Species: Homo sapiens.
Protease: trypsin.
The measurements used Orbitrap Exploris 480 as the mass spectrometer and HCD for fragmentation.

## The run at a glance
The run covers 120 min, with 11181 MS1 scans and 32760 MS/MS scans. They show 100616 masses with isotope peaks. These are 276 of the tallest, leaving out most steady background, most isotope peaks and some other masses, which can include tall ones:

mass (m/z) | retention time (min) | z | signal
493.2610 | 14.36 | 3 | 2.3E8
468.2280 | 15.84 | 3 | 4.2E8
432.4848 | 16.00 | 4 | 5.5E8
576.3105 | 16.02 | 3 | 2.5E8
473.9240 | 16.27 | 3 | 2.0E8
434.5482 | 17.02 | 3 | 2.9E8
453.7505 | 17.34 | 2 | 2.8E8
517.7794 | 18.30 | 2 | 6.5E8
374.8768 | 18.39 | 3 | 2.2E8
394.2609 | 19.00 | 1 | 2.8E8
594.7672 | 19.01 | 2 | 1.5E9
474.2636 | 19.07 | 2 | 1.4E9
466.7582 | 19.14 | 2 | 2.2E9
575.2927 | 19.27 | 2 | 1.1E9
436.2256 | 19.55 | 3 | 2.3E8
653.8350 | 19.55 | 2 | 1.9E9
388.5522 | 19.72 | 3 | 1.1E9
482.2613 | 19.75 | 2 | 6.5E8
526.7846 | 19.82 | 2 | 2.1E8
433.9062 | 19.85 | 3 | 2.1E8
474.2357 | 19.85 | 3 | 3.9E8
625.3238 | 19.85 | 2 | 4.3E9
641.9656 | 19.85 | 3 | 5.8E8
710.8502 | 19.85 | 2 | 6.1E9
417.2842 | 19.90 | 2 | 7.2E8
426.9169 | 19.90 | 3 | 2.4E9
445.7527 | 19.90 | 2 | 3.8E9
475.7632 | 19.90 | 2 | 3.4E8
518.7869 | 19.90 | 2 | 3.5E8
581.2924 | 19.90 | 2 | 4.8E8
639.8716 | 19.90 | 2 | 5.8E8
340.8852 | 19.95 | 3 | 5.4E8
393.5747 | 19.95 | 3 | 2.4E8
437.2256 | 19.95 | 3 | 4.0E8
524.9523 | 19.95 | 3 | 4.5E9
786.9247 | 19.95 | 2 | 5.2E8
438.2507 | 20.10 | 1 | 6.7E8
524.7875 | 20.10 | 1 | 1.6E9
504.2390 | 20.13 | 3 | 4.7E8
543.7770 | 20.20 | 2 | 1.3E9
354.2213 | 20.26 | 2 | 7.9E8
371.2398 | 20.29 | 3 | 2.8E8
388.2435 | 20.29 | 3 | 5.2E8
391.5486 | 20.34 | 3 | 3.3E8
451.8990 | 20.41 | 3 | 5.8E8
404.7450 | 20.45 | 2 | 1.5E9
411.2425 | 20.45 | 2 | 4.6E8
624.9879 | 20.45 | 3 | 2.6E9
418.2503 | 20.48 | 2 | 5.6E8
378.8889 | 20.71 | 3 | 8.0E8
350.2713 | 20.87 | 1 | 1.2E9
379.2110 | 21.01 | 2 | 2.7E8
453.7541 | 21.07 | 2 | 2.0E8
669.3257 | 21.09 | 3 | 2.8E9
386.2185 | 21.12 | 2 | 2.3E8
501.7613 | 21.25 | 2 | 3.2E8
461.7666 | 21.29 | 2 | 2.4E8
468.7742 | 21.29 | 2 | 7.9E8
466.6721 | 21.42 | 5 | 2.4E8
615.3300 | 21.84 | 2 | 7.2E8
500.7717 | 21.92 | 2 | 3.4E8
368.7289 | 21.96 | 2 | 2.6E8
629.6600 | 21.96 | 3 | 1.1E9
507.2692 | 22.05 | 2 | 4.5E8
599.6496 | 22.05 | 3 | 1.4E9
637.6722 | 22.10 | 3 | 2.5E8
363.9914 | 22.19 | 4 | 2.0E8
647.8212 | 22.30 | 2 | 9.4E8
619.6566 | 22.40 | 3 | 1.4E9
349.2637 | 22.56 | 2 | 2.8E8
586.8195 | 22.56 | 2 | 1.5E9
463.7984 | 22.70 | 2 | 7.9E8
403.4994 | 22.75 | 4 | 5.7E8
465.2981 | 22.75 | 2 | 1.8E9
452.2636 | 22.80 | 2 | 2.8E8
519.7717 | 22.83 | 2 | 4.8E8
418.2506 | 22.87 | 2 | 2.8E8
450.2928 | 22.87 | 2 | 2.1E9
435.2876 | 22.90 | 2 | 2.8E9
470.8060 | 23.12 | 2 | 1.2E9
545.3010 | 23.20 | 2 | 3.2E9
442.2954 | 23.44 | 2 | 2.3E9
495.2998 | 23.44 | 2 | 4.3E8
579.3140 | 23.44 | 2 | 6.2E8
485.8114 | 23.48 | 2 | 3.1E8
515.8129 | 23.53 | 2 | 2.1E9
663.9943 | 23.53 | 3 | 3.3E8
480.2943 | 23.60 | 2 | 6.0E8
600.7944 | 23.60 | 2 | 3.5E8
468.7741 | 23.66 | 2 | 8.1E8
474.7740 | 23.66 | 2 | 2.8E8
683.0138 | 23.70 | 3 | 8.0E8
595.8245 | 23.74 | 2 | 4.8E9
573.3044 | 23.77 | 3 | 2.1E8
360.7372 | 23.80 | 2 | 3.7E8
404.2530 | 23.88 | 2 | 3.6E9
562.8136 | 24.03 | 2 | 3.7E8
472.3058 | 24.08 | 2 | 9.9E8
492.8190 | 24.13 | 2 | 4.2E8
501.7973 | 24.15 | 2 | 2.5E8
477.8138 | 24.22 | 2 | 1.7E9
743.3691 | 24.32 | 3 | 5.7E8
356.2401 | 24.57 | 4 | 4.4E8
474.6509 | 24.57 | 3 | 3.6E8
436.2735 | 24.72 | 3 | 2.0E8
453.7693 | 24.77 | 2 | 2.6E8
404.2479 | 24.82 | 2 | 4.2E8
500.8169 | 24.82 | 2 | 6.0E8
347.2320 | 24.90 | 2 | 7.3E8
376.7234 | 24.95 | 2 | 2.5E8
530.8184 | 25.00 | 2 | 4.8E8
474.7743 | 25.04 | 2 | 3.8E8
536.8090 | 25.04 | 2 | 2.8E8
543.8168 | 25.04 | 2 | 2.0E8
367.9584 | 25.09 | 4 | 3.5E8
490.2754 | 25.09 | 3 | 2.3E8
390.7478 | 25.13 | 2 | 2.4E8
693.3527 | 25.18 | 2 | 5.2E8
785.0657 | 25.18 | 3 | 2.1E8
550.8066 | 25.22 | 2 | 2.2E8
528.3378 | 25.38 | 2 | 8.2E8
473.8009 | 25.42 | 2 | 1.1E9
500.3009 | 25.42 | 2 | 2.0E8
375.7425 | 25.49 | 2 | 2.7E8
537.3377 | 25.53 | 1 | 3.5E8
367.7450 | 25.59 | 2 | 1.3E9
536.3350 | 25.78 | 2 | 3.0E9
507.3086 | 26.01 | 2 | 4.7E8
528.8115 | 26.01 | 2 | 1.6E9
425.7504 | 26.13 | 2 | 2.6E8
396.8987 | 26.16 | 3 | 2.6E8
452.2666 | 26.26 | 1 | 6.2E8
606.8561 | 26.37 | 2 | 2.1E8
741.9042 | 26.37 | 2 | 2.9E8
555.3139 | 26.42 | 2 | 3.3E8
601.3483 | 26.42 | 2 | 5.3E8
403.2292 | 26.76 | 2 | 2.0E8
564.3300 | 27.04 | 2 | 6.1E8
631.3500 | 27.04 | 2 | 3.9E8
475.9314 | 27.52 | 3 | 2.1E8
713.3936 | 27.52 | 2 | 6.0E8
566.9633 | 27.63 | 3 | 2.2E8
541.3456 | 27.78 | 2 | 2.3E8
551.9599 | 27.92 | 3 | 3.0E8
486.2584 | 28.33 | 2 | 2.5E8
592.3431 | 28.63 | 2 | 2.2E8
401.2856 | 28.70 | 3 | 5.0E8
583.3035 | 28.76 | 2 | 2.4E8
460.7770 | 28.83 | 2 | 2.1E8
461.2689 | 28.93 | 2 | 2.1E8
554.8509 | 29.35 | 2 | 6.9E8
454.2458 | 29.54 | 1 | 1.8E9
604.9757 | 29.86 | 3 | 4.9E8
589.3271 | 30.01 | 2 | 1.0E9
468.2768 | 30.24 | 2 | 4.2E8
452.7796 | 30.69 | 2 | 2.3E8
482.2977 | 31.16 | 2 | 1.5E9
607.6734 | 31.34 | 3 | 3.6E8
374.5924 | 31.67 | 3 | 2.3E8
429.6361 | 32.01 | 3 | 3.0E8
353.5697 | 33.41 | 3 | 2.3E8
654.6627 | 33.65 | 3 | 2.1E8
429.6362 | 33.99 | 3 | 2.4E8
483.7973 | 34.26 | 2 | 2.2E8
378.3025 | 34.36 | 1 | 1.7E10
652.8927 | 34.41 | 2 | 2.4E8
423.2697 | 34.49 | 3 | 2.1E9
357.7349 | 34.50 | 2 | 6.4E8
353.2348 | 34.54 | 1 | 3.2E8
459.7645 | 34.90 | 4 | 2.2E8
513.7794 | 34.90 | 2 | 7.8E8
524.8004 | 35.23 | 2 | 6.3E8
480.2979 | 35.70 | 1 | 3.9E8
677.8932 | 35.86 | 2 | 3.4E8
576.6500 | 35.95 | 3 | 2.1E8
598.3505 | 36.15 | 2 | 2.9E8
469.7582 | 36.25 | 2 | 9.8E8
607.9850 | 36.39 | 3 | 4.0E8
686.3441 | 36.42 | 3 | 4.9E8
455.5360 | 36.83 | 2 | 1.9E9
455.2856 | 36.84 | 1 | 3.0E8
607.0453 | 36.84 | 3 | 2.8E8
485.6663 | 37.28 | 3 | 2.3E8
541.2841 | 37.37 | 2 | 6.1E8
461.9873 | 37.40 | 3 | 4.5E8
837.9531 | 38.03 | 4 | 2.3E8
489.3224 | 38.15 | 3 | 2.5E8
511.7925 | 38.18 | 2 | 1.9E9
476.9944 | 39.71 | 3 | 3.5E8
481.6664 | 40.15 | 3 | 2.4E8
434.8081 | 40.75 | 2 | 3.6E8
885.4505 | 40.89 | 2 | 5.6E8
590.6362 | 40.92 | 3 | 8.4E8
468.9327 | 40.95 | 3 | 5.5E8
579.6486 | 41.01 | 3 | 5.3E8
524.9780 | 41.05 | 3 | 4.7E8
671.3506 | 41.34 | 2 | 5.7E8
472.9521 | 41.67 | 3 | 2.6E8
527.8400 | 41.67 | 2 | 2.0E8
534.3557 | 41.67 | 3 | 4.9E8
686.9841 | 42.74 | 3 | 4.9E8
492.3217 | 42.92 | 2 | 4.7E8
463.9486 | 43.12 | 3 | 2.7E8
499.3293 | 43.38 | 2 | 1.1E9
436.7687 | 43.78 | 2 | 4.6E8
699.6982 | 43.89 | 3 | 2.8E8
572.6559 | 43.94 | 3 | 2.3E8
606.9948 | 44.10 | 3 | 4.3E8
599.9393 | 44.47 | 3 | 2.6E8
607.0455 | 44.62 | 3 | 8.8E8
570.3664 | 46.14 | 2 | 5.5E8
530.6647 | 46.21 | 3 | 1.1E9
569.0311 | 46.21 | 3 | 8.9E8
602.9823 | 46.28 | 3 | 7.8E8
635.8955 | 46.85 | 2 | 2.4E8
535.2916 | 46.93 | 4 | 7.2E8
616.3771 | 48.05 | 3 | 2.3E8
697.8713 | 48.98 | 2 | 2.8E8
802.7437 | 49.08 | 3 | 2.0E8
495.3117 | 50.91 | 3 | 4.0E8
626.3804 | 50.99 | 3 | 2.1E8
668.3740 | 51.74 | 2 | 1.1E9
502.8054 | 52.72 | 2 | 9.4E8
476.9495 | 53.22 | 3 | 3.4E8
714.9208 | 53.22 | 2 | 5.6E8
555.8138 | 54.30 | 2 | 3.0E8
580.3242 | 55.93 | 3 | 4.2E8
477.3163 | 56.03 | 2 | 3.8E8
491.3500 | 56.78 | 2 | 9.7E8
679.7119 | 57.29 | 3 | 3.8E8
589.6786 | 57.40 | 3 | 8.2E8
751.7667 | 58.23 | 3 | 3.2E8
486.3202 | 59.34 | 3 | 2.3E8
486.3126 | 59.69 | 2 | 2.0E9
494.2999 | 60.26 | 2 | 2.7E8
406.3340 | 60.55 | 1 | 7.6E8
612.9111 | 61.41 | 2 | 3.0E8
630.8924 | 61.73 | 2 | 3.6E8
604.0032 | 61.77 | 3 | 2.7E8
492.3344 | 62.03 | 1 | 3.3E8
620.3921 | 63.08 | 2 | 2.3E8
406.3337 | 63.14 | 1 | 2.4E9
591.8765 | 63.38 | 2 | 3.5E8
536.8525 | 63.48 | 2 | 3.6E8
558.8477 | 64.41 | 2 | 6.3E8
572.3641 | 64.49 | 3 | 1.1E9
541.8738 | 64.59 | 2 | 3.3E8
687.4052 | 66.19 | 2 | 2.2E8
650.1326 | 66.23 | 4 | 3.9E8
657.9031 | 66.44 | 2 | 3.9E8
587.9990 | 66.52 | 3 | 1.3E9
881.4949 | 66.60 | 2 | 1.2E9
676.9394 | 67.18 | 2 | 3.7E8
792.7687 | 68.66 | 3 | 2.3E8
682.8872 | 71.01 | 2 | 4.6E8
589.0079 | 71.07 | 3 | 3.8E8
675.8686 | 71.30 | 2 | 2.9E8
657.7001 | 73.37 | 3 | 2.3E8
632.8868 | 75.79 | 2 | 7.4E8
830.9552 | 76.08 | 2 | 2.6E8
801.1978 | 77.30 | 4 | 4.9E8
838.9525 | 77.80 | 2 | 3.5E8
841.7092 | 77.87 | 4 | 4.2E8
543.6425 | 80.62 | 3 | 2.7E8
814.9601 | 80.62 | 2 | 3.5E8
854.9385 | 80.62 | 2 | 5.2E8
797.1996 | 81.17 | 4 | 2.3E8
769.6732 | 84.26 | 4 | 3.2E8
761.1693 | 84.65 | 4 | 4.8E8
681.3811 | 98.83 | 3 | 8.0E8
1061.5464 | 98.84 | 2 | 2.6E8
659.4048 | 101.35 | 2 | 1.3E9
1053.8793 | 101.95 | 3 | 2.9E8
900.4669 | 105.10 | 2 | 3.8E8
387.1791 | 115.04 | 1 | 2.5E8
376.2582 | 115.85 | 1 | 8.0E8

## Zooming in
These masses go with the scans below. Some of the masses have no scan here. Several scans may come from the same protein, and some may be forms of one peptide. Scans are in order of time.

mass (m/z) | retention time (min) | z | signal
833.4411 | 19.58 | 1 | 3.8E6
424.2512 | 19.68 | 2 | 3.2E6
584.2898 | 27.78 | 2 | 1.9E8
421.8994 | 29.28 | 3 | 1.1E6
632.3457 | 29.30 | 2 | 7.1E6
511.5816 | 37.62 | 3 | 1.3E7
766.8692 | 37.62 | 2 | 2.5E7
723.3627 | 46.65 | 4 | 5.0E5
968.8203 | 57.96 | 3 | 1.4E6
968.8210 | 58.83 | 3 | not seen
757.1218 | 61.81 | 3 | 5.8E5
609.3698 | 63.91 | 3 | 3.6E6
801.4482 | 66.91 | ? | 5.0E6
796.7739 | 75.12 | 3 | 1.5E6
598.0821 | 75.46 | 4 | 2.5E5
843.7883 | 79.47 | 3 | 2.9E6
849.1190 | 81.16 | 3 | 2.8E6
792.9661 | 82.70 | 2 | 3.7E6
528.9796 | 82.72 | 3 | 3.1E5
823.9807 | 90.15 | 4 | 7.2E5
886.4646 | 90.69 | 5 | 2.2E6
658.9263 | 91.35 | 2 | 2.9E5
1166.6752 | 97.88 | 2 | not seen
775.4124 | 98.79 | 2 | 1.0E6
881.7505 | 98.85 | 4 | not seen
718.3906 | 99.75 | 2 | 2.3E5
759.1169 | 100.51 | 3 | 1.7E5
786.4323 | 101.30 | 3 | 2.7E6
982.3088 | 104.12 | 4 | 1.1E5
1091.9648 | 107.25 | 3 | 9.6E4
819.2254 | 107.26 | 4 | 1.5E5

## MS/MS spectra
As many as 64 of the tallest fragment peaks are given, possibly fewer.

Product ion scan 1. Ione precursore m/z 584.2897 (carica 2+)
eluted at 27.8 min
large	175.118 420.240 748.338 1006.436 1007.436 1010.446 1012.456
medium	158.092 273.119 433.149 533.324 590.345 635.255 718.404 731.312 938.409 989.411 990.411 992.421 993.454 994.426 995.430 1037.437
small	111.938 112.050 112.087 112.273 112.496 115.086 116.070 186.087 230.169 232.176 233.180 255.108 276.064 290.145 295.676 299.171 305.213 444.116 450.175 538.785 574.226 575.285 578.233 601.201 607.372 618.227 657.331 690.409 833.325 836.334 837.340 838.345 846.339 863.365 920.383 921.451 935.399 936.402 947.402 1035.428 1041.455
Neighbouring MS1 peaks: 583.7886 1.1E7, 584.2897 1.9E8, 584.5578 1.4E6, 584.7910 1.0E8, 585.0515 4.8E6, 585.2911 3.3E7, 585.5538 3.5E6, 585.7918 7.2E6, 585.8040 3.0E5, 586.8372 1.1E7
Proposed sequence: [+304.2071]-DLGQC[+57.0215]DR [0.99]
Fragment annotation: 112.09 is immonium R-NH3 | 158.09 is y1-NH3 | 175.12 is y1 | 186.09 is int. GQ | 273.12 is y2-NH3 | 276.06 is int. C[+57.0215]D | 290.15 is y2 | 299.17 is int. LGQ | 305.21 is whole tag | 420.24 is b1 | 433.15 is y3-NH3 | 450.18 is y3 | 533.32 is b2 | 575.29 is precursor-H2O^2 | 578.23 is y4 | 590.35 is b3 | 618.23 is y5-NH3 | 635.26 is y5 | 690.41 is a4 | 718.40 is b4 | 731.31 is y6-NH3 | 748.34 is y6 | 993.45 is b6

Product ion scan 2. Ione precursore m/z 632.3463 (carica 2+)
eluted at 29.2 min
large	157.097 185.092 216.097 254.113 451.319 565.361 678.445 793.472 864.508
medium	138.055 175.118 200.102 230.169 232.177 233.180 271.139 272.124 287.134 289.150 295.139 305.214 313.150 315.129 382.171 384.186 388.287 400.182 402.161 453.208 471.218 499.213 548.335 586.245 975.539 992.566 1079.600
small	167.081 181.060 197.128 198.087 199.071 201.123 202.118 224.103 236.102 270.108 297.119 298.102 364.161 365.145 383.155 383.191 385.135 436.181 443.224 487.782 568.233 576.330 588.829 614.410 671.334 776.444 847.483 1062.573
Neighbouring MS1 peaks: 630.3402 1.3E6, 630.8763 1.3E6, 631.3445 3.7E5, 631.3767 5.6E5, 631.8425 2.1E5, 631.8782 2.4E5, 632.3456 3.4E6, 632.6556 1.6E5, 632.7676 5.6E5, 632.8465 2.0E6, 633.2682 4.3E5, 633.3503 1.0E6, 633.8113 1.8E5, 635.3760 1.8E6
Proposed sequence: SPSQADINK[+304.2071] [0.99]
Fragment annotation: 157.10 is a2 | 167.08 is b2-H2O | 185.09 is b2 | 198.09 is int. SQ-H2O | 200.10 is int. QA | 216.10 is int. SQ | 254.11 is b3-H2O | 272.12 is b3 | 287.13 is int. SQA | 295.14 is int. PSQ-H2O | 305.21 is whole tag | 313.15 is int. PSQ | 315.13 is int. QAD | 382.17 is b4-H2O | 383.16 is b4-NH3 | 384.19 is int. PSQA | 400.18 is b4 | 402.16 is int. SQAD | 443.22 is a5 | 451.32 is y1 | 453.21 is b5-H2O | 471.22 is b5 | 487.78 is y6-H2O^2 | 499.21 is int. PSQAD | 548.34 is y2-NH3 | 565.36 is y2 | 568.23 is b6-H2O | 586.25 is b6 | 588.83 is y8^2 | 678.45 is y3 | 776.44 is y4-NH3 | 793.47 is y4 | 847.48 is y5-NH3 | 864.51 is y5 | 975.54 is y6-NH3 | 992.57 is y6 | 1062.57 is y7-NH3 | 1079.60 is y7

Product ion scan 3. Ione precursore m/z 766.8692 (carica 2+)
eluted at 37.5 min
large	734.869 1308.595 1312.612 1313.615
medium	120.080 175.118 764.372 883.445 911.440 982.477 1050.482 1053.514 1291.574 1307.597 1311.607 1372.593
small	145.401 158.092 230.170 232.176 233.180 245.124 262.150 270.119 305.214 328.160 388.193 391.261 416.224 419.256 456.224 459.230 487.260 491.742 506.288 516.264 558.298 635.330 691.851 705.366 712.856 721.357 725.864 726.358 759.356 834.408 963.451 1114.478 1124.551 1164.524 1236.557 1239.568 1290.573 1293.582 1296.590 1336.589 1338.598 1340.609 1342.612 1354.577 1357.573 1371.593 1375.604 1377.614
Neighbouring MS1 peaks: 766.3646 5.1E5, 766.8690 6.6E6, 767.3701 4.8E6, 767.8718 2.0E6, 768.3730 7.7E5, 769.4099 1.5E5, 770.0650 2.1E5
Proposed sequence: [+304.2071]-NSEEFAAAM[+15.9949]SR [0.99]
Fragment annotation: 120.08 is immonium F | 158.09 is y1-NH3 | 175.12 is y1 | 245.12 is y2-NH3 | 262.15 is y2 | 305.21 is whole tag | 391.26 is a1 | 416.22 is y4-CH4SO | 419.26 is b1 | 487.26 is y5-CH4SO | 506.29 is b2 | 558.30 is y6-CH4SO | 635.33 is b3 | 705.37 is y7-CH4SO | 734.87 is precursor-CH4SO^2 | 764.37 is b4 | 834.41 is y8-CH4SO | 883.45 is a5 | 911.44 is b5 | 963.45 is y9-CH4SO | 982.48 is b6 | 1050.48 is y10-CH4SO | 1053.51 is b7 | 1114.48 is y10 | 1124.55 is b8 | 1340.61 is b10-H2O

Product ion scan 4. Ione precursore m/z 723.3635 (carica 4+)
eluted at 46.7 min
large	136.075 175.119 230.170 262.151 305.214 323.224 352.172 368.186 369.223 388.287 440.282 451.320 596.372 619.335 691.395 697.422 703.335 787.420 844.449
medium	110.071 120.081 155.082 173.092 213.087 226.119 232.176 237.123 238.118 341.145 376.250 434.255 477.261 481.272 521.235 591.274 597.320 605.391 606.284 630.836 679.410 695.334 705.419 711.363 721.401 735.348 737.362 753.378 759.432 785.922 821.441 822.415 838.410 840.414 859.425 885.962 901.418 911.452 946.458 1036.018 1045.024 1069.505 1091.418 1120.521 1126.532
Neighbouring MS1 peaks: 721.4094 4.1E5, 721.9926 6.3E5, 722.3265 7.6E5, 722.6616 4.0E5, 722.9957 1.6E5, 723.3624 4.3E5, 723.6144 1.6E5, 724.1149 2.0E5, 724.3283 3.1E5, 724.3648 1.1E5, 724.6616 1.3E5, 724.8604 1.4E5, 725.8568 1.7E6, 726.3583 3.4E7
Proposed sequence: [+304.2071]-K[+304.2071]YTYNYEAESSSGVPGTADSR [0.99]
Fragment annotation: 136.08 is immonium Y | 175.12 is y1 | 262.15 is y2 | 305.21 is whole tag | 352.17 is y7^2 | 606.28 is y6 | 703.34 is y7 | 721.40 is b6^2 | 785.92 is b7^2 | 821.44 is b8^2 | 859.43 is y9 | 885.96 is b9^2 | 946.46 is y10 | 1036.02 is b13-H2O^2 | 1045.02 is b13^2 | 1120.52 is y12

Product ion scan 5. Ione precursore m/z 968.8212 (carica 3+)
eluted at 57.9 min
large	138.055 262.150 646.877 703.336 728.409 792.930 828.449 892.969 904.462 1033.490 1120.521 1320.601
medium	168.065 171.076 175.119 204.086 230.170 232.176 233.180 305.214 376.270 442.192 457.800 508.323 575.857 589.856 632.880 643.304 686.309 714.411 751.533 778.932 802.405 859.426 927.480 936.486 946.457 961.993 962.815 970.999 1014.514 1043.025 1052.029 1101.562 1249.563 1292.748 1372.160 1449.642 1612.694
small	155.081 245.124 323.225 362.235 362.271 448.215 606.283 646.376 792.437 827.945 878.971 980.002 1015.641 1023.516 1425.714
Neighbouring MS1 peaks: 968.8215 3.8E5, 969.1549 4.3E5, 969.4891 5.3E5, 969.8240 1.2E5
Proposed sequence: unidentified

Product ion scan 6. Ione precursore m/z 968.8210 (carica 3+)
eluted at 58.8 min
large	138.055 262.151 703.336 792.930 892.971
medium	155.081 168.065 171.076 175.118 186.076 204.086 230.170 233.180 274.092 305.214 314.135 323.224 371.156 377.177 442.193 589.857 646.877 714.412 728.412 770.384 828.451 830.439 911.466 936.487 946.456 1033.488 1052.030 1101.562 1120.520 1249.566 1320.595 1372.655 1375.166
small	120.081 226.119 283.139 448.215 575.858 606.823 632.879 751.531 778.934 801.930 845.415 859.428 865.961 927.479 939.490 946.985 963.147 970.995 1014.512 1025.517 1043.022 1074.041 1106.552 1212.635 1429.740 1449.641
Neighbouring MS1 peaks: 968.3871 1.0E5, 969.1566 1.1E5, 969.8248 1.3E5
Proposed sequence: not identified

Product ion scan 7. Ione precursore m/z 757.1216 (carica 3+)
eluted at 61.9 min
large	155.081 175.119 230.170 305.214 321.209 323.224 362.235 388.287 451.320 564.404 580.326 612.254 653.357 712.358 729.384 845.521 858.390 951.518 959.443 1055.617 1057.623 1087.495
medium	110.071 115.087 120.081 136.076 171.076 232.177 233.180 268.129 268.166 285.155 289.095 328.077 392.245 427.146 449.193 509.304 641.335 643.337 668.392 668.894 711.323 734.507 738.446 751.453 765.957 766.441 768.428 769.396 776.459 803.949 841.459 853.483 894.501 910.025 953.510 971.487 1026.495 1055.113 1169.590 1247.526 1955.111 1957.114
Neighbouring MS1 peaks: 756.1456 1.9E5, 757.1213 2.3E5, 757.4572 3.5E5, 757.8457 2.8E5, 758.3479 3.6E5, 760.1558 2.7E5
Proposed sequence: [+304.2071]-STSPPK[+304.2071]Q[+0.9840]AEAVLK[+304.2071] [0.95]
Fragment annotation: 305.21 is whole tag | 392.25 is b1 | 451.32 is y1 | 564.40 is y2 | 580.33 is b3 | 668.39 is b7^2 | 668.89 is b7^2 isotope | 734.51 is y4 | 751.45 is precursor-NH3^3 | 768.43 is b9^2 | 803.95 is b10^2 | 845.52 is y10^2 | 853.48 is b11^2 | 910.03 is b12^2

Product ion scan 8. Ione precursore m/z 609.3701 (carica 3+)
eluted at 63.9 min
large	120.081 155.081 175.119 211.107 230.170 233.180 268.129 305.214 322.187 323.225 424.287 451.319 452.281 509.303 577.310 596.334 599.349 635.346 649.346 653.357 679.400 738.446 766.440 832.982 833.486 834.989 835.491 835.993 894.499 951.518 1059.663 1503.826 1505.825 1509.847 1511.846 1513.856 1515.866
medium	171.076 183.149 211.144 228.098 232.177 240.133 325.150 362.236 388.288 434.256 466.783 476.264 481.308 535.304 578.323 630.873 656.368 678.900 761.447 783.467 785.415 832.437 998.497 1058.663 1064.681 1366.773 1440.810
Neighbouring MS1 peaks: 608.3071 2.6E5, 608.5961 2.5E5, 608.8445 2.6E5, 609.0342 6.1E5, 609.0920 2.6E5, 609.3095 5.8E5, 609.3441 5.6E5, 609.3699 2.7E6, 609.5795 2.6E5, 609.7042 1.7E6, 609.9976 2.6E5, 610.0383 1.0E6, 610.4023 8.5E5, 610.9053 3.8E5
Proposed sequence: [+304.2071]-FFGEGTK[+304.2071]K[+304.2071] [0.90]
Fragment annotation: 120.08 is immonium F | 305.21 is whole tag | 424.29 is a1 | 451.32 is y1 | 452.28 is b1 | 599.35 is b2 | 656.37 is b3 | 785.42 is b4

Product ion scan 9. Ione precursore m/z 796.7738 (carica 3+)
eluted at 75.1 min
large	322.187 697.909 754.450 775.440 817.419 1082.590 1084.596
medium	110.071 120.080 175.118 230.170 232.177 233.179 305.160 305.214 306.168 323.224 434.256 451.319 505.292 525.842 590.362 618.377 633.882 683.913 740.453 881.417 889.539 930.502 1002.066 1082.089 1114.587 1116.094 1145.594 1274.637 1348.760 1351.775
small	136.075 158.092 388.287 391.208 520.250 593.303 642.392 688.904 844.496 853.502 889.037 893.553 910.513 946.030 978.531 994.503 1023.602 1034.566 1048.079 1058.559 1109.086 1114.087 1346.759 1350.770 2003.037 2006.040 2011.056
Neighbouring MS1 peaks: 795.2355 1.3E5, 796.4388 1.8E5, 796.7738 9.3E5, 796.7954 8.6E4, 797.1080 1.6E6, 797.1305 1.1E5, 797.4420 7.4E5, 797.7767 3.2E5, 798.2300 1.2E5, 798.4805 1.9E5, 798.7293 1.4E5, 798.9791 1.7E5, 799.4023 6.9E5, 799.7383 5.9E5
Proposed sequence: [+304.2071]-EALK[+304.2071]ESQLPTVM[+15.9949]DFR [0.99]
Fragment annotation: 120.08 is immonium F | 158.09 is y1-NH3 | 175.12 is y1 | 305.16 is y2-NH3 | 305.21 is whole tag | 322.19 is y2 | 434.26 is b1 | 505.29 is b2 | 520.25 is y4-CH4SO | 525.84 is b4^2 | 590.36 is b5^2 | 618.38 is b3 | 633.88 is b6^2 | 688.90 is b7-H2O^2 | 697.91 is b7^2 | 754.45 is b8^2 | 775.44 is precursor-CH4SO^3 | 817.42 is y7-CH4SO | 844.50 is b10-H2O^2 | 853.50 is b10^2 | 881.42 is y7 | 930.50 is y8-CH4SO | 994.50 is y8 | 1058.56 is y9-CH4SO | 1145.59 is y10-CH4SO | 1274.64 is y11-CH4SO

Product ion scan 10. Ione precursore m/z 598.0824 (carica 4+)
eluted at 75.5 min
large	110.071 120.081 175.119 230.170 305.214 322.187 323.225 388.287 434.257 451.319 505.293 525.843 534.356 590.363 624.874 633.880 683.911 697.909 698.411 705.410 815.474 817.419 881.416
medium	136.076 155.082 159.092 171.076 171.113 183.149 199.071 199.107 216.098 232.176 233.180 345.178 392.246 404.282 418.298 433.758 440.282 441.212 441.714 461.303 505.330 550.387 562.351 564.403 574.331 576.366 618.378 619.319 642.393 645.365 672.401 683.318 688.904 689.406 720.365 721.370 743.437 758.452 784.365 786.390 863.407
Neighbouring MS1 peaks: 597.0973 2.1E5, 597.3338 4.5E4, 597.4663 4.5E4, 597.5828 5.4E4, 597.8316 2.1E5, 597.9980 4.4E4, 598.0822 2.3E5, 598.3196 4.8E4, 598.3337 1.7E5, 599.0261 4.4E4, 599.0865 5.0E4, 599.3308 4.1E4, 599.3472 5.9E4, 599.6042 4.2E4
Proposed sequence: [+304.2071]-EALK[+304.2071]ESQLPTVM[+15.9949]DFR via the M+1 peak [0.98]
Fragment annotation: 120.08 is immonium F | 175.12 is y1 | 305.21 is whole tag | 322.19 is y2 | 434.26 is b1 | 441.21 is y7^2 | 441.71 is y7^2 isotope | 505.29 is b2 | 525.84 is b4^2 | 590.36 is b5^2 | 618.38 is b3 | 619.32 is y5-CH4SO | 624.87 is b6-H2O^2 | 633.88 is b6^2 | 683.32 is y5 | 688.90 is b7-H2O^2 | 689.41 is b7-H2O^2 isotope | 697.91 is b7^2 | 698.41 is b7^2 isotope | 720.37 is y6-CH4SO | 721.37 is y6-CH4SO isotope | 784.37 is y6 | 817.42 is y7-CH4SO | 863.41 is y7-H2O | 881.42 is y7

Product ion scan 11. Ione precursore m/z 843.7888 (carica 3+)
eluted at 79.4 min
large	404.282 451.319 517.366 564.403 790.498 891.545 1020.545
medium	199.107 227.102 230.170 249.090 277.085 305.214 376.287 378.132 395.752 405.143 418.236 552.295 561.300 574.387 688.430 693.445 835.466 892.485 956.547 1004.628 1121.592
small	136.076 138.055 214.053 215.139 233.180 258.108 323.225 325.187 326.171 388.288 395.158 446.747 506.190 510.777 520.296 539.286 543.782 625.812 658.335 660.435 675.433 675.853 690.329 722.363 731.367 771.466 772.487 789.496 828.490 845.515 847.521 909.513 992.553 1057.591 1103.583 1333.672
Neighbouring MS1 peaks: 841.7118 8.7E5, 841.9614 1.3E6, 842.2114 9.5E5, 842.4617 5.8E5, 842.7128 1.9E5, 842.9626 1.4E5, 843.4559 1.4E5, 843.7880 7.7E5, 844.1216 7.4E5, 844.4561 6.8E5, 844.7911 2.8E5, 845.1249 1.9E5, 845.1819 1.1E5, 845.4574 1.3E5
Proposed sequence: [+304.2071]-VIGNM[+15.9949]GQTM[+15.9949]EQLTPELK[+304.2071] [0.99]
Fragment annotation: 199.11 is int. TP | 215.14 is int. LT | 227.10 is int. PE | 249.09 is int. TM[+15.9949] | 258.11 is int. EQ | 277.09 is int. M[+15.9949]E | 305.21 is whole tag | 376.29 is a1 | 378.13 is int. TM[+15.9949]E | 395.75 is y4^2 | 404.28 is b1 | 405.14 is int. M[+15.9949]EQ | 451.32 is y1 | 506.19 is int. QTM[+15.9949]E | 517.37 is b2 | 564.40 is y2 | 574.39 is b3 | 660.44 is a4 | 675.43 is y3-H2O | 688.43 is b4 | 693.45 is y3 | 771.47 is b5-CH4SO | 772.49 is y4-H2O | 790.50 is y4 | 828.49 is b6-CH4SO | 835.47 is b5 | 891.55 is y5 | 892.49 is b6 | 956.55 is b7-CH4SO | 992.55 is a7 | 1004.63 is y6 | 1020.55 is b7 | 1057.59 is b8-CH4SO | 1103.58 is b8-H2O | 1121.59 is b8 | 1333.67 is b10-CH4SO

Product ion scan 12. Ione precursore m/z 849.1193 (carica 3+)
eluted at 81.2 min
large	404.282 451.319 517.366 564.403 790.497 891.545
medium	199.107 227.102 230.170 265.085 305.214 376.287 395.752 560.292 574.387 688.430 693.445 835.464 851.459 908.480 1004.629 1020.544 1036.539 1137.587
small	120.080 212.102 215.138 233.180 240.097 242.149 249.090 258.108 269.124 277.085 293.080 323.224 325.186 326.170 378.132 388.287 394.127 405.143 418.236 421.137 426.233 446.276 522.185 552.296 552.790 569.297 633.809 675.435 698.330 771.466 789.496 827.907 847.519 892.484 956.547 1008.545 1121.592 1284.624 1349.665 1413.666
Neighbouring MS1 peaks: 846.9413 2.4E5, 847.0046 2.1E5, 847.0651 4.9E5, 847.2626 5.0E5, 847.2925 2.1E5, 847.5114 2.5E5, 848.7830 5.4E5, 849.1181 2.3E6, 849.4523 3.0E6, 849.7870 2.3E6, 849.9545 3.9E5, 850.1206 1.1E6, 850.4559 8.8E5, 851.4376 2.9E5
Compared with scan 11, the neutral mass is about 15.99 Da heavier. Shared peaks include that scan's b8, y1, y2, y3, y4, y4^2, y5 and y6.
Proposed sequence: [+304.2071]-VIGNM[+15.9949]GQTM[+31.9898]EQLTPELK[+304.2071] [0.90]
Fragment annotation: 199.11 is int. TP | 215.14 is int. LT | 227.10 is int. PE | 240.10 is int. EQ-H2O | 242.15 is int. QL | 258.11 is int. EQ | 265.09 is int. TM[+31.9898] | 293.08 is int. M[+31.9898]E | 305.21 is whole tag | 376.29 is a1 | 394.13 is int. TM[+31.9898]E | 395.75 is y4^2 | 404.28 is b1 | 421.14 is int. M[+31.9898]EQ | 446.28 is y5^2 | 451.32 is y1 | 517.37 is b2 | 522.19 is int. QTM[+31.9898]E | 564.40 is y2 | 574.39 is b3 | 675.44 is y3-H2O | 688.43 is b4 | 693.45 is y3 | 771.47 is b5-CH4SO | 790.50 is y4 | 835.46 is b5 | 891.55 is y5 | 892.48 is b6 | 956.55 is b7-CH4SO | 1004.63 is y6 | 1020.54 is b7 | 1121.59 is b8 | 1284.62 is b9 | 1349.67 is b10-CH4SO | 1413.67 is b10

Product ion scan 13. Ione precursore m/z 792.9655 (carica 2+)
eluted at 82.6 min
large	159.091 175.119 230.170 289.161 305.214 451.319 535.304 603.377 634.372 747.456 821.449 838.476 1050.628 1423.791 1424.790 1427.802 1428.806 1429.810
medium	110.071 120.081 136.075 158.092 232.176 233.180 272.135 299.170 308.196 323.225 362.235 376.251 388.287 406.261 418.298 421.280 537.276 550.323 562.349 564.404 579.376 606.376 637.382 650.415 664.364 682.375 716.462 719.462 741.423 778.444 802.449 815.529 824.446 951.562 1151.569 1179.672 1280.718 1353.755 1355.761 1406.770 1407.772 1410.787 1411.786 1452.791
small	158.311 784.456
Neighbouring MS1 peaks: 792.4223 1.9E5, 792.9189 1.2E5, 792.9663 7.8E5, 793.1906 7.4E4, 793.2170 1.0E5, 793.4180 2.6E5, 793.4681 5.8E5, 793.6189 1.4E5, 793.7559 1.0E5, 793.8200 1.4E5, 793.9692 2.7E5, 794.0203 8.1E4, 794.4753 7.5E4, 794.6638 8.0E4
Proposed sequence: [+304.2071]-TEVIPPLIENR [0.99]
Fragment annotation: 158.09 is y1-NH3 | 175.12 is y1 | 272.14 is y2-NH3 | 289.16 is y2 | 305.21 is whole tag | 308.20 is int. IPP | 406.26 is b1 | 421.28 is int. IPPL | 535.30 is b2 | 550.32 is int. PPLIE | 606.38 is a3 | 634.37 is b3 | 664.36 is int. PPLIEN | 719.46 is a4 | 741.42 is y6 | 747.46 is b4 | 784.46 is precursor-NH3^2 | 821.45 is y7-NH3 | 838.48 is y7 | 951.56 is y8 | 1050.63 is y9 | 1179.67 is y10

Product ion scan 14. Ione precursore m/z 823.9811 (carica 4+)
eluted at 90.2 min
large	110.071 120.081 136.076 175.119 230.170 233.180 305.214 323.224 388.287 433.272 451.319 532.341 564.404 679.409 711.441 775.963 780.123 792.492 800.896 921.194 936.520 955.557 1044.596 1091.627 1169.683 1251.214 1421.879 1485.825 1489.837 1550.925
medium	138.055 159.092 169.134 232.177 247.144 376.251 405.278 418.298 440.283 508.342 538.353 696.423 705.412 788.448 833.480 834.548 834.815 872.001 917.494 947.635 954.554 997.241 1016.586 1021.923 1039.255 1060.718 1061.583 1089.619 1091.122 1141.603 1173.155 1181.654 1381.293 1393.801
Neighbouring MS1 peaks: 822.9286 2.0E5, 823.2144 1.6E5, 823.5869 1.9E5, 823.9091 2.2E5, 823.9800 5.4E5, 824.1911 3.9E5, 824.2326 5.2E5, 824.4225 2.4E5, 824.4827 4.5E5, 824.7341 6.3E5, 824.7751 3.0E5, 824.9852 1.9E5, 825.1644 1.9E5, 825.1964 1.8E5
Proposed sequence: [+304.2071]-QVFLYPE[+14.0157]K[+304.2071]DEPTYILNIK[+304.2071]R [0.50]; else [+304.2071]-QVFLYPEK[+304.2071]D[+14.0157]EPTYILNIK[+304.2071]R [0.40]
These differ only in where the modification sits.
Fragment annotation under the best match: 120.08 is immonium F | 136.08 is immonium Y | 175.12 is y1 | 247.14 is int. VF | 305.21 is whole tag | 405.28 is a1 | 433.27 is b1 | 532.34 is b2 | 679.41 is b3 | 711.44 is y9^2 | 775.96 is y10^2 | 780.12 is y14^3 | 788.45 is int. PE[+14.0157]K[+304.2071]D | 792.49 is b4 | 833.48 is y11^2 | 834.55 is y4 | 872.00 is b9^2 | 917.49 is int. PE[+14.0157]K[+304.2071]DE | 921.19 is y17^3 | 936.52 is b10^2 | 947.64 is y5 | 955.56 is b5 | 1060.72 is y6 | 1169.68 is y14^2 | 1251.21 is y15^2 | 1381.29 is y17^2 | 1421.88 is y9 | 1550.93 is y10

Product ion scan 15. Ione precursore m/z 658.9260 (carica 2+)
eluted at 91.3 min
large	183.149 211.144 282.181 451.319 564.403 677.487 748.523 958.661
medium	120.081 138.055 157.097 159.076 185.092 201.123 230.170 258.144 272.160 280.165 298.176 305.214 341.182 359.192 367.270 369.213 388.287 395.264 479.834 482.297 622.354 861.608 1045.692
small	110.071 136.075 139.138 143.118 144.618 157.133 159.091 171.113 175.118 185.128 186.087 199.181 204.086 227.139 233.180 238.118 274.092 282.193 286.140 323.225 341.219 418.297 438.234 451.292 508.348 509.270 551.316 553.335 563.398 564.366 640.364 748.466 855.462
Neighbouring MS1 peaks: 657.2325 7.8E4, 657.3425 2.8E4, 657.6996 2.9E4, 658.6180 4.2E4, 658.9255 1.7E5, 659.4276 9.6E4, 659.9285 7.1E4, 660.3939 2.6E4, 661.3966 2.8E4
Proposed sequence: TGISPLALIK[+304.2071] [0.99]
Fragment annotation: 143.12 is int. GI-CO | 157.10 is int. SP-CO | 157.13 is int. LA-CO | 159.08 is b2 | 171.11 is int. GI | 183.15 is int. PL-CO | 185.09 is int. SP | 185.13 is int. LA | 201.12 is int. IS | 211.14 is int. PL | 258.14 is int. GIS | 272.16 is b3 | 280.17 is int. ISP-H2O | 282.18 is int. PLA | 298.18 is int. ISP | 305.21 is whole tag | 341.18 is b4-H2O | 359.19 is b4 | 369.21 is int. SPLA | 395.26 is int. PLAL | 438.23 is b5-H2O | 451.32 is y1 | 479.83 is y6^2 | 508.35 is int. PLALI | 551.32 is b6-H2O | 564.40 is y2 | 622.35 is b7-H2O | 640.36 is b7 | 677.49 is y3 | 748.52 is y4 | 861.61 is y5 | 958.66 is y6 | 1045.69 is y7

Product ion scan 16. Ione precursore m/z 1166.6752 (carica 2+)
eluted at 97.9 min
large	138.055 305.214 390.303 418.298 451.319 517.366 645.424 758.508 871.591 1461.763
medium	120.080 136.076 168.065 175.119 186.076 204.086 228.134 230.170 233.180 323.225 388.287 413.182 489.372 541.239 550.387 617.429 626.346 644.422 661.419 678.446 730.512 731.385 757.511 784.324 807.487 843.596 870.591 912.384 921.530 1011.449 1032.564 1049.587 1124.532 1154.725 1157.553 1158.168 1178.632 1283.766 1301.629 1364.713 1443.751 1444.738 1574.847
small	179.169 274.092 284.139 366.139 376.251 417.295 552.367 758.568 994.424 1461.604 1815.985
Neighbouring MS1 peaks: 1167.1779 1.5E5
Proposed sequence: [+304.2071]-IVQILPWEQNEQVK[+304.2071] [0.99]
Fragment annotation: 228.13 is int. VQ | 284.14 is int. PW | 305.21 is whole tag | 390.30 is a1 | 413.18 is int. PWE | 418.30 is b1 | 451.32 is y1 | 489.37 is a2 | 517.37 is b2 | 541.24 is int. PWEQ | 550.39 is y2 | 617.43 is a3 | 645.42 is b3 | 661.42 is y3-NH3 | 678.45 is y3 | 730.51 is a4 | 731.39 is y9^2 | 758.51 is b4 | 784.32 is int. PWEQNE | 807.49 is y4 | 843.60 is a5 | 871.59 is b5 | 921.53 is y5 | 1032.56 is y6-NH3 | 1049.59 is y6 | 1154.73 is b7 | 1158.17 is precursor-NH3^2 | 1178.63 is y7 | 1283.77 is b8 | 1364.71 is y8 | 1443.75 is y9-H2O | 1444.74 is y9-NH3 | 1461.76 is y9 | 1574.85 is y10 | 1815.99 is y12

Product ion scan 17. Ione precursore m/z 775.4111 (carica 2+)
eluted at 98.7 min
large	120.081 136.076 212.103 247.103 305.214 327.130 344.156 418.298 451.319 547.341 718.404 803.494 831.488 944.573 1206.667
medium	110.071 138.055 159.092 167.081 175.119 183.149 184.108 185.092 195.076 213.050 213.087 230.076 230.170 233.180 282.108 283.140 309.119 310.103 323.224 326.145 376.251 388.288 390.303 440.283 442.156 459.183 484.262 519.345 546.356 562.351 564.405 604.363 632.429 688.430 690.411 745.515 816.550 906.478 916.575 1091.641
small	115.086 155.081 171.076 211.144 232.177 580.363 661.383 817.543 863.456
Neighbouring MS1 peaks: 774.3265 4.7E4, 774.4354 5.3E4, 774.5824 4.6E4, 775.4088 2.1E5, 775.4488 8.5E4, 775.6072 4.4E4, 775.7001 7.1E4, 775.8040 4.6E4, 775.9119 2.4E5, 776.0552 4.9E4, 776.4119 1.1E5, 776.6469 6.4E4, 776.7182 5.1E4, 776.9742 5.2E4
Proposed sequence: [+304.2071]-IEGNLIFDPNN [0.99]
Fragment annotation: 120.08 is immonium F | 184.11 is int. PN-CO | 185.09 is int. DP-CO | 212.10 is int. PN | 213.09 is int. DP | 230.08 is y2-NH3 | 247.10 is y2 | 305.21 is whole tag | 326.15 is y3-H2O | 327.13 is y3-NH3 | 344.16 is y3 | 390.30 is a1 | 418.30 is b1 | 442.16 is y4-NH3 | 459.18 is y4 | 519.35 is a2 | 547.34 is b2 | 604.36 is b3 | 690.41 is a4 | 718.40 is b4 | 803.49 is a5 | 831.49 is b5 | 916.58 is a6 | 944.57 is b6 | 1091.64 is b7 | 1206.67 is b8

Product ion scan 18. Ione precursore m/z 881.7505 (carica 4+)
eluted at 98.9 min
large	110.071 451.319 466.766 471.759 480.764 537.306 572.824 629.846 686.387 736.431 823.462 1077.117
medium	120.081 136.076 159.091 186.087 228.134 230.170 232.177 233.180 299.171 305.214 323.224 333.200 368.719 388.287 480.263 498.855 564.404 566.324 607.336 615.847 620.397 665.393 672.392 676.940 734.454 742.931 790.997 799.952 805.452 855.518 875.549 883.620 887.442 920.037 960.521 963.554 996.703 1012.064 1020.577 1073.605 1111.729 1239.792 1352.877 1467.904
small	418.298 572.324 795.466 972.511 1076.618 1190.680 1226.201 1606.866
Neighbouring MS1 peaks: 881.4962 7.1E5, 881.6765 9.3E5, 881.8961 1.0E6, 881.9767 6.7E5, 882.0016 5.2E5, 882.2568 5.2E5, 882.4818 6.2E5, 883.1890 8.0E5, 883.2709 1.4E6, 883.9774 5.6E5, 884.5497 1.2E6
Proposed sequence: [+304.2071]-NFVASHIANILNSEELDIQDLK[+304.2071]K[+304.2071] [0.99]
Fragment annotation: 110.07 is immonium H | 120.08 is immonium F | 186.09 is int. AN | 228.13 is int. NI | 299.17 is int. IAN | 305.21 is whole tag | 451.32 is y1 | 471.76 is b6-H2O^2 | 480.76 is b6^2 | 498.86 is y3^2 | 537.31 is b7^2 | 566.32 is b2 | 572.82 is b8^2 | 620.40 is y5^2 | 629.85 is b9^2 | 665.39 is b3 | 676.94 is y6^2 | 686.39 is b10^2 | 734.45 is y7^2 | 736.43 is b4 | 742.93 is b11^2 | 791.00 is y8^2 | 795.47 is a5 | 799.95 is b12^2 | 805.45 is b5-H2O | 823.46 is b5 | 855.52 is y9^2 | 883.62 is y2 | 920.04 is y10^2 | 960.52 is b6 | 963.55 is y11^2 | 972.51 is b15^2 | 996.70 is y3 | 1012.06 is y12-NH3^2 | 1020.58 is y12^2 | 1073.61 is b7 | 1077.12 is y13^2 | 1111.73 is y4 | 1190.68 is y15^2 | 1226.20 is y16^2 | 1239.79 is y5 | 1352.88 is y6 | 1467.90 is y7

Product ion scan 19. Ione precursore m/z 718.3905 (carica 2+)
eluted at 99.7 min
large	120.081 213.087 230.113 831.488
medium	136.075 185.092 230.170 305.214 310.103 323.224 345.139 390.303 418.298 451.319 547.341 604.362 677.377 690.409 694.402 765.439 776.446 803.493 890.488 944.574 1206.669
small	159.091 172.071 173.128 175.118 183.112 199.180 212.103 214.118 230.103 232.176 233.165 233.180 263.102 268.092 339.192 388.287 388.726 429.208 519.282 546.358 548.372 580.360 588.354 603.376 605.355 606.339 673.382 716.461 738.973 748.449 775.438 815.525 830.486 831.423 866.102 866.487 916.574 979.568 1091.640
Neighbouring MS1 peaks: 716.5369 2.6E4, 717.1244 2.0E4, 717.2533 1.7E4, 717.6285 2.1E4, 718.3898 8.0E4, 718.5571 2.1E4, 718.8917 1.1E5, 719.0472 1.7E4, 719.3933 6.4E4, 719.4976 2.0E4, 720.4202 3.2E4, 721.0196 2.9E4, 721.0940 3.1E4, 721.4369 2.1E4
Relative to scan 17, the neutral mass is about 114.04 Da lighter. Recurring here: that scan's b1, b2, b3, b5, b6, b7 and b8. Shifted by that mass: that scan's y3 to 230.11 (y2 here), y4 to 345.14 (y3 here).
Proposed sequence: [+304.2071]-IEGNLIFDPN [0.99]
Fragment annotation: 120.08 is immonium F | 172.07 is int. GN | 212.10 is y2-H2O | 213.09 is y2-NH3 | 230.11 is y2 | 263.10 is int. FD | 305.21 is whole tag | 345.14 is y3 | 390.30 is a1 | 418.30 is b1 | 547.34 is b2 | 604.36 is b3 | 803.49 is a5 | 831.49 is b5 | 916.57 is a6 | 944.57 is b6 | 1091.64 is b7 | 1206.67 is b8

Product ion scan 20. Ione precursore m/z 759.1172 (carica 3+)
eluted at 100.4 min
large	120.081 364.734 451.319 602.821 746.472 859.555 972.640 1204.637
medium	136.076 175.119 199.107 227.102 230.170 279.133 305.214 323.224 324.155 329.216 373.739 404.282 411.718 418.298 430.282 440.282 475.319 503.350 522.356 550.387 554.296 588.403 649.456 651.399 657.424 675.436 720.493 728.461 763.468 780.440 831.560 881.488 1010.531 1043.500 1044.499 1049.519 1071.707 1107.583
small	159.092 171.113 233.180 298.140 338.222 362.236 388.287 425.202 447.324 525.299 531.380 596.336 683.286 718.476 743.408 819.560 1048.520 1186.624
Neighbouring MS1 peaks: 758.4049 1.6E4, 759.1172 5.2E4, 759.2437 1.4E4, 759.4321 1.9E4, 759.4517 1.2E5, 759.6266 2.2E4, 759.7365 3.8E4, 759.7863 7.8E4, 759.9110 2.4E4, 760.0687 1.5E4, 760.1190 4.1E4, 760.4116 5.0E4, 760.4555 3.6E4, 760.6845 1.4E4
Proposed sequence: [+304.2071]-GIISALLVPPETEEAK[+304.2071] [0.99]
Fragment annotation: 199.11 is int. PE-CO | 227.10 is int. PE | 305.21 is whole tag | 324.16 is int. PPE | 362.24 is b1 | 425.20 is int. PPET | 447.32 is a2 | 451.32 is y1 | 475.32 is b2 | 522.36 is y2 | 554.30 is y7^2 | 588.40 is b3 | 602.82 is y8^2 | 651.40 is y3 | 657.42 is b4-H2O | 675.44 is b4 | 683.29 is int. PPETEE | 718.48 is a5 | 728.46 is b5-H2O | 746.47 is b5 | 780.44 is y4 | 831.56 is a6 | 859.56 is b6 | 881.49 is y5 | 972.64 is b7 | 1010.53 is y6 | 1071.71 is b8 | 1107.58 is y7 | 1186.62 is y8-H2O | 1204.64 is y8

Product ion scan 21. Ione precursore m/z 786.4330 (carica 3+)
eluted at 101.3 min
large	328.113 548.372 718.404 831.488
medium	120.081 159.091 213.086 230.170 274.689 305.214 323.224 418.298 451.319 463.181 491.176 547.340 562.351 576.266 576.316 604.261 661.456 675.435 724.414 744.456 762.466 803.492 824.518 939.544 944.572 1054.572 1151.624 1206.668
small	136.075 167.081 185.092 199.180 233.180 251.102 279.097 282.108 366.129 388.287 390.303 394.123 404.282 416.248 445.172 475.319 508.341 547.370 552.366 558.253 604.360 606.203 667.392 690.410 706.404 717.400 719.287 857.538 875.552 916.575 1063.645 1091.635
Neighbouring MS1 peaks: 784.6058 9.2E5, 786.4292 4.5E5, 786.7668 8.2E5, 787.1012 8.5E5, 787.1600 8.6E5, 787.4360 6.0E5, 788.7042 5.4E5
Compared with scan 17, the neutral mass is about 807.47 Da heavier. Recurring here: scan 17's b1, b2, b3, b4, b5, b6, b7 and b8. Shifted by that mass: that scan's y2 to 1054.57 (y6 here), y3 to 1151.62 (y7 here).
Proposed sequence: [+304.2071]-IEGNLIFDPN[+0.9840]N[+0.9840]YLPK[+304.2071] [0.99]
Fragment annotation: 120.08 is immonium F | 136.08 is immonium Y | 185.09 is int. DP-CO | 213.09 is int. DP | 251.10 is int. N[+0.9840]Y-CO | 274.69 is y2^2 | 279.10 is int. N[+0.9840]Y | 305.21 is whole tag | 328.11 is int. DPN[+0.9840] | 390.30 is a1 | 394.12 is int. N[+0.9840]N[+0.9840]Y | 418.30 is b1 | 451.32 is y1 | 491.18 is int. PN[+0.9840]N[+0.9840]Y | 547.34 is b2 | 548.37 is y2 | 576.32 is y7^2 | 604.26 is int. PN[+0.9840]N[+0.9840]YL | 604.36 is b3 | 661.46 is y3 | 690.41 is a4 | 718.40 is b4 | 803.49 is a5 | 824.52 is y4 | 831.49 is b5 | 916.58 is a6 | 939.54 is y5 | 944.57 is b6 | 1054.57 is y6 | 1063.65 is a7 | 1091.64 is b7 | 1151.62 is y7 | 1206.67 is b8

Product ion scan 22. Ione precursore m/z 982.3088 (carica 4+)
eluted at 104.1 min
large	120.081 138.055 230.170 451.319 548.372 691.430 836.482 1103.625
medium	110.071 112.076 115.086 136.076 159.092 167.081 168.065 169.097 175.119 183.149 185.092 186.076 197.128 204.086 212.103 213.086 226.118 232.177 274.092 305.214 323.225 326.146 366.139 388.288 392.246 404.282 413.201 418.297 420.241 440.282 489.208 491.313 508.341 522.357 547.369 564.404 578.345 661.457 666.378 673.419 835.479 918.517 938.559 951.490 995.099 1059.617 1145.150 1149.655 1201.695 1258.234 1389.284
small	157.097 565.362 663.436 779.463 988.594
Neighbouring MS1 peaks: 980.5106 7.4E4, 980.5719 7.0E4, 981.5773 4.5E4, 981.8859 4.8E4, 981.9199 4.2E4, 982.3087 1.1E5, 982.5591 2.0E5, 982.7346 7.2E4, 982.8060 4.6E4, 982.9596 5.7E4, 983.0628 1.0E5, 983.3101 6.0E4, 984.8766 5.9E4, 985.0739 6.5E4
Against scan 21, the neutral mass is about 1568.93 Da heavier. The peaks in common include that scan's y1, y2 and y3.
Proposed sequence: [+304.2071]-SVSLPSLDPASAK[+304.2071]IE[+14.0157]GNLIFDPNNYLPK[+304.2071] [0.60]
Fragment annotation: 120.08 is immonium F | 136.08 is immonium Y | 157.10 is int. PS-CO | 167.08 is int. PS-H2O | 169.10 is int. PA | 185.09 is int. PS | 212.10 is int. PN | 213.09 is int. DP | 305.21 is whole tag | 326.15 is int. PNN | 392.25 is b1 | 413.20 is int. PSLD | 451.32 is y1 | 489.21 is int. PNNY | 491.31 is b2 | 548.37 is y2 | 578.35 is b3 | 661.46 is y3 | 663.44 is a4 | 673.42 is b4-H2O | 691.43 is b4 | 938.56 is y5 | 988.59 is b7 | 1059.62 is b15^2 | 1103.63 is b8 | 1145.15 is b17^2 | 1149.66 is y7 | 1201.70 is b18^2 | 1258.23 is b19^2 | 1389.28 is b21^2

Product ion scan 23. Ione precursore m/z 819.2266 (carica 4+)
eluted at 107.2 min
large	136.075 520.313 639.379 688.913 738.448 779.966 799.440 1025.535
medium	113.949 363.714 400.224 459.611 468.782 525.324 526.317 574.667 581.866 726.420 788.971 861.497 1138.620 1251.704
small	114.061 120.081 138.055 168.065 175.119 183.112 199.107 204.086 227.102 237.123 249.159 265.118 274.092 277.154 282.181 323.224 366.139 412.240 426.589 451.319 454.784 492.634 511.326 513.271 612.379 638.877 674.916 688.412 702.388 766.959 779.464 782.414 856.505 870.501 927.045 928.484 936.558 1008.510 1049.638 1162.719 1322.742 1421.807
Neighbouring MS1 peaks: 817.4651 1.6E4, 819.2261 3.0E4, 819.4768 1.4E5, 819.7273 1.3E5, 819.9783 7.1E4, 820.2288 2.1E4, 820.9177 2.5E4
Proposed sequence: [+304.2071]-VHANPLLIDVVTYLVALIPEPSAQQLR [0.99]
Fragment annotation: 136.08 is immonium Y | 175.12 is y1 | 199.11 is int. PE-CO | 227.10 is int. PE | 237.12 is int. TY-CO | 249.16 is int. YL-CO | 265.12 is int. TY | 277.15 is int. YL | 363.71 is b4^2 | 400.22 is y7^2 | 412.24 is b5^2 | 468.78 is b6^2 | 513.27 is y9^2 | 525.32 is b7^2 | 581.87 is b8^2 | 612.38 is b3 | 639.38 is b9^2 | 688.91 is b10^2 | 702.39 is y6 | 726.42 is b4 | 738.45 is b11^2 | 779.97 is b12-H2O^2 | 782.41 is y7-NH3 | 788.97 is b12^2 | 799.44 is y7 | 861.50 is b13-H2O^2 | 870.50 is b13^2 | 927.05 is b14^2 | 928.48 is y8 | 936.56 is b6 | 1008.51 is y9-NH3 | 1025.54 is y9 | 1049.64 is b7 | 1138.62 is y10 | 1162.72 is b8 | 1251.70 is y11 | 1322.74 is y12 | 1421.81 is y13

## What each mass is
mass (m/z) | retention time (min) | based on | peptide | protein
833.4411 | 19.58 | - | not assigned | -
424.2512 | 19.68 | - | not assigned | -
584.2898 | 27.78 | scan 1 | [+304.2071]-DLGQC[+57.0215]DR | APOB
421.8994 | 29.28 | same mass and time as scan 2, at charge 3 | SPSQADINK[+304.2071] | APOB
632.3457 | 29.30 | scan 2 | SPSQADINK[+304.2071] | APOB
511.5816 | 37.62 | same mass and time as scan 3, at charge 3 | [+304.2071]-NSEEFAAAM[+15.9949]SR | APOB
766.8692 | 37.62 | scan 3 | [+304.2071]-NSEEFAAAM[+15.9949]SR | APOB
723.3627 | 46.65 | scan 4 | [+304.2071]-K[+304.2071]YTYNYEAESSSGVPGTADSR | APOB
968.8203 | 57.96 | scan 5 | not assigned | -
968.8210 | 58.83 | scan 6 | not assigned | -
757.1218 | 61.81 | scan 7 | [+304.2071]-STSPPK[+304.2071]Q[+0.9840]AEAVLK[+304.2071] | APOB
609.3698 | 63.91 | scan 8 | [+304.2071]-FFGEGTK[+304.2071]K[+304.2071] | APOB
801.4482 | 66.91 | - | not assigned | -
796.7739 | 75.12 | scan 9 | [+304.2071]-EALK[+304.2071]ESQLPTVM[+15.9949]DFR | APOB
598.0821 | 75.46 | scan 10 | [+304.2071]-EALK[+304.2071]ESQLPTVM[+15.9949]DFR via the M+1 peak | APOB
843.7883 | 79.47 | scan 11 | [+304.2071]-VIGNM[+15.9949]GQTM[+15.9949]EQLTPELK[+304.2071] | APOB
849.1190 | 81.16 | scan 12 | [+304.2071]-VIGNM[+15.9949]GQTM[+31.9898]EQLTPELK[+304.2071] | APOB
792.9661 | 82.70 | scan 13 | [+304.2071]-TEVIPPLIENR | APOB
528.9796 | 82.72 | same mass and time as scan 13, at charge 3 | [+304.2071]-TEVIPPLIENR | APOB
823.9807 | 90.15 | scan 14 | [+304.2071]-QVFLYPE[+14.0157]K[+304.2071]DEPTYILNIK[+304.2071]R (site uncertain) | APOB
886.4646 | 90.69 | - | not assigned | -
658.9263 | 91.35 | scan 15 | TGISPLALIK[+304.2071] | APOB
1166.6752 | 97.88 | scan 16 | [+304.2071]-IVQILPWEQNEQVK[+304.2071] | APOB
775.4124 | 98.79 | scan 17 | [+304.2071]-IEGNLIFDPNN | APOB
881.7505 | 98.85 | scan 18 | [+304.2071]-NFVASHIANILNSEELDIQDLK[+304.2071]K[+304.2071] | APOB
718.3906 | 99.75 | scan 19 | [+304.2071]-IEGNLIFDPN | APOB
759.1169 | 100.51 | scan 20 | [+304.2071]-GIISALLVPPETEEAK[+304.2071] | APOB
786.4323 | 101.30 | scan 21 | [+304.2071]-IEGNLIFDPN[+0.9840]N[+0.9840]YLPK[+304.2071] | APOB
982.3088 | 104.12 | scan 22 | [+304.2071]-SVSLPSLDPASAK[+304.2071]IE[+14.0157]GNLIFDPNNYLPK[+304.2071] (uncertain) | APOB, if the peptide is right
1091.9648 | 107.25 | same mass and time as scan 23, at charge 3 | [+304.2071]-VHANPLLIDVVTYLVALIPEPSAQQLR | APOB
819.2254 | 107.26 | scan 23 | [+304.2071]-VHANPLLIDVVTYLVALIPEPSAQQLR | APOB

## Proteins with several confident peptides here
- Scans 1, 2, 3, 4, 7, 8, 9, 10, 11, 12, 13, 14, 15, 16, 17, 18, 19, 20, 21 and 23: 18 peptides of Apolipoprotein B-100 (APOB, P04114). These scans cover residues 51-71, 118-128, 140-174, 208-214, 220-229, 298-305, 315-327, 401-427, 491-507, 568-613, 617-631, 655-669 and 950-960 of its 4563 residues. Scan 22 may belong here too.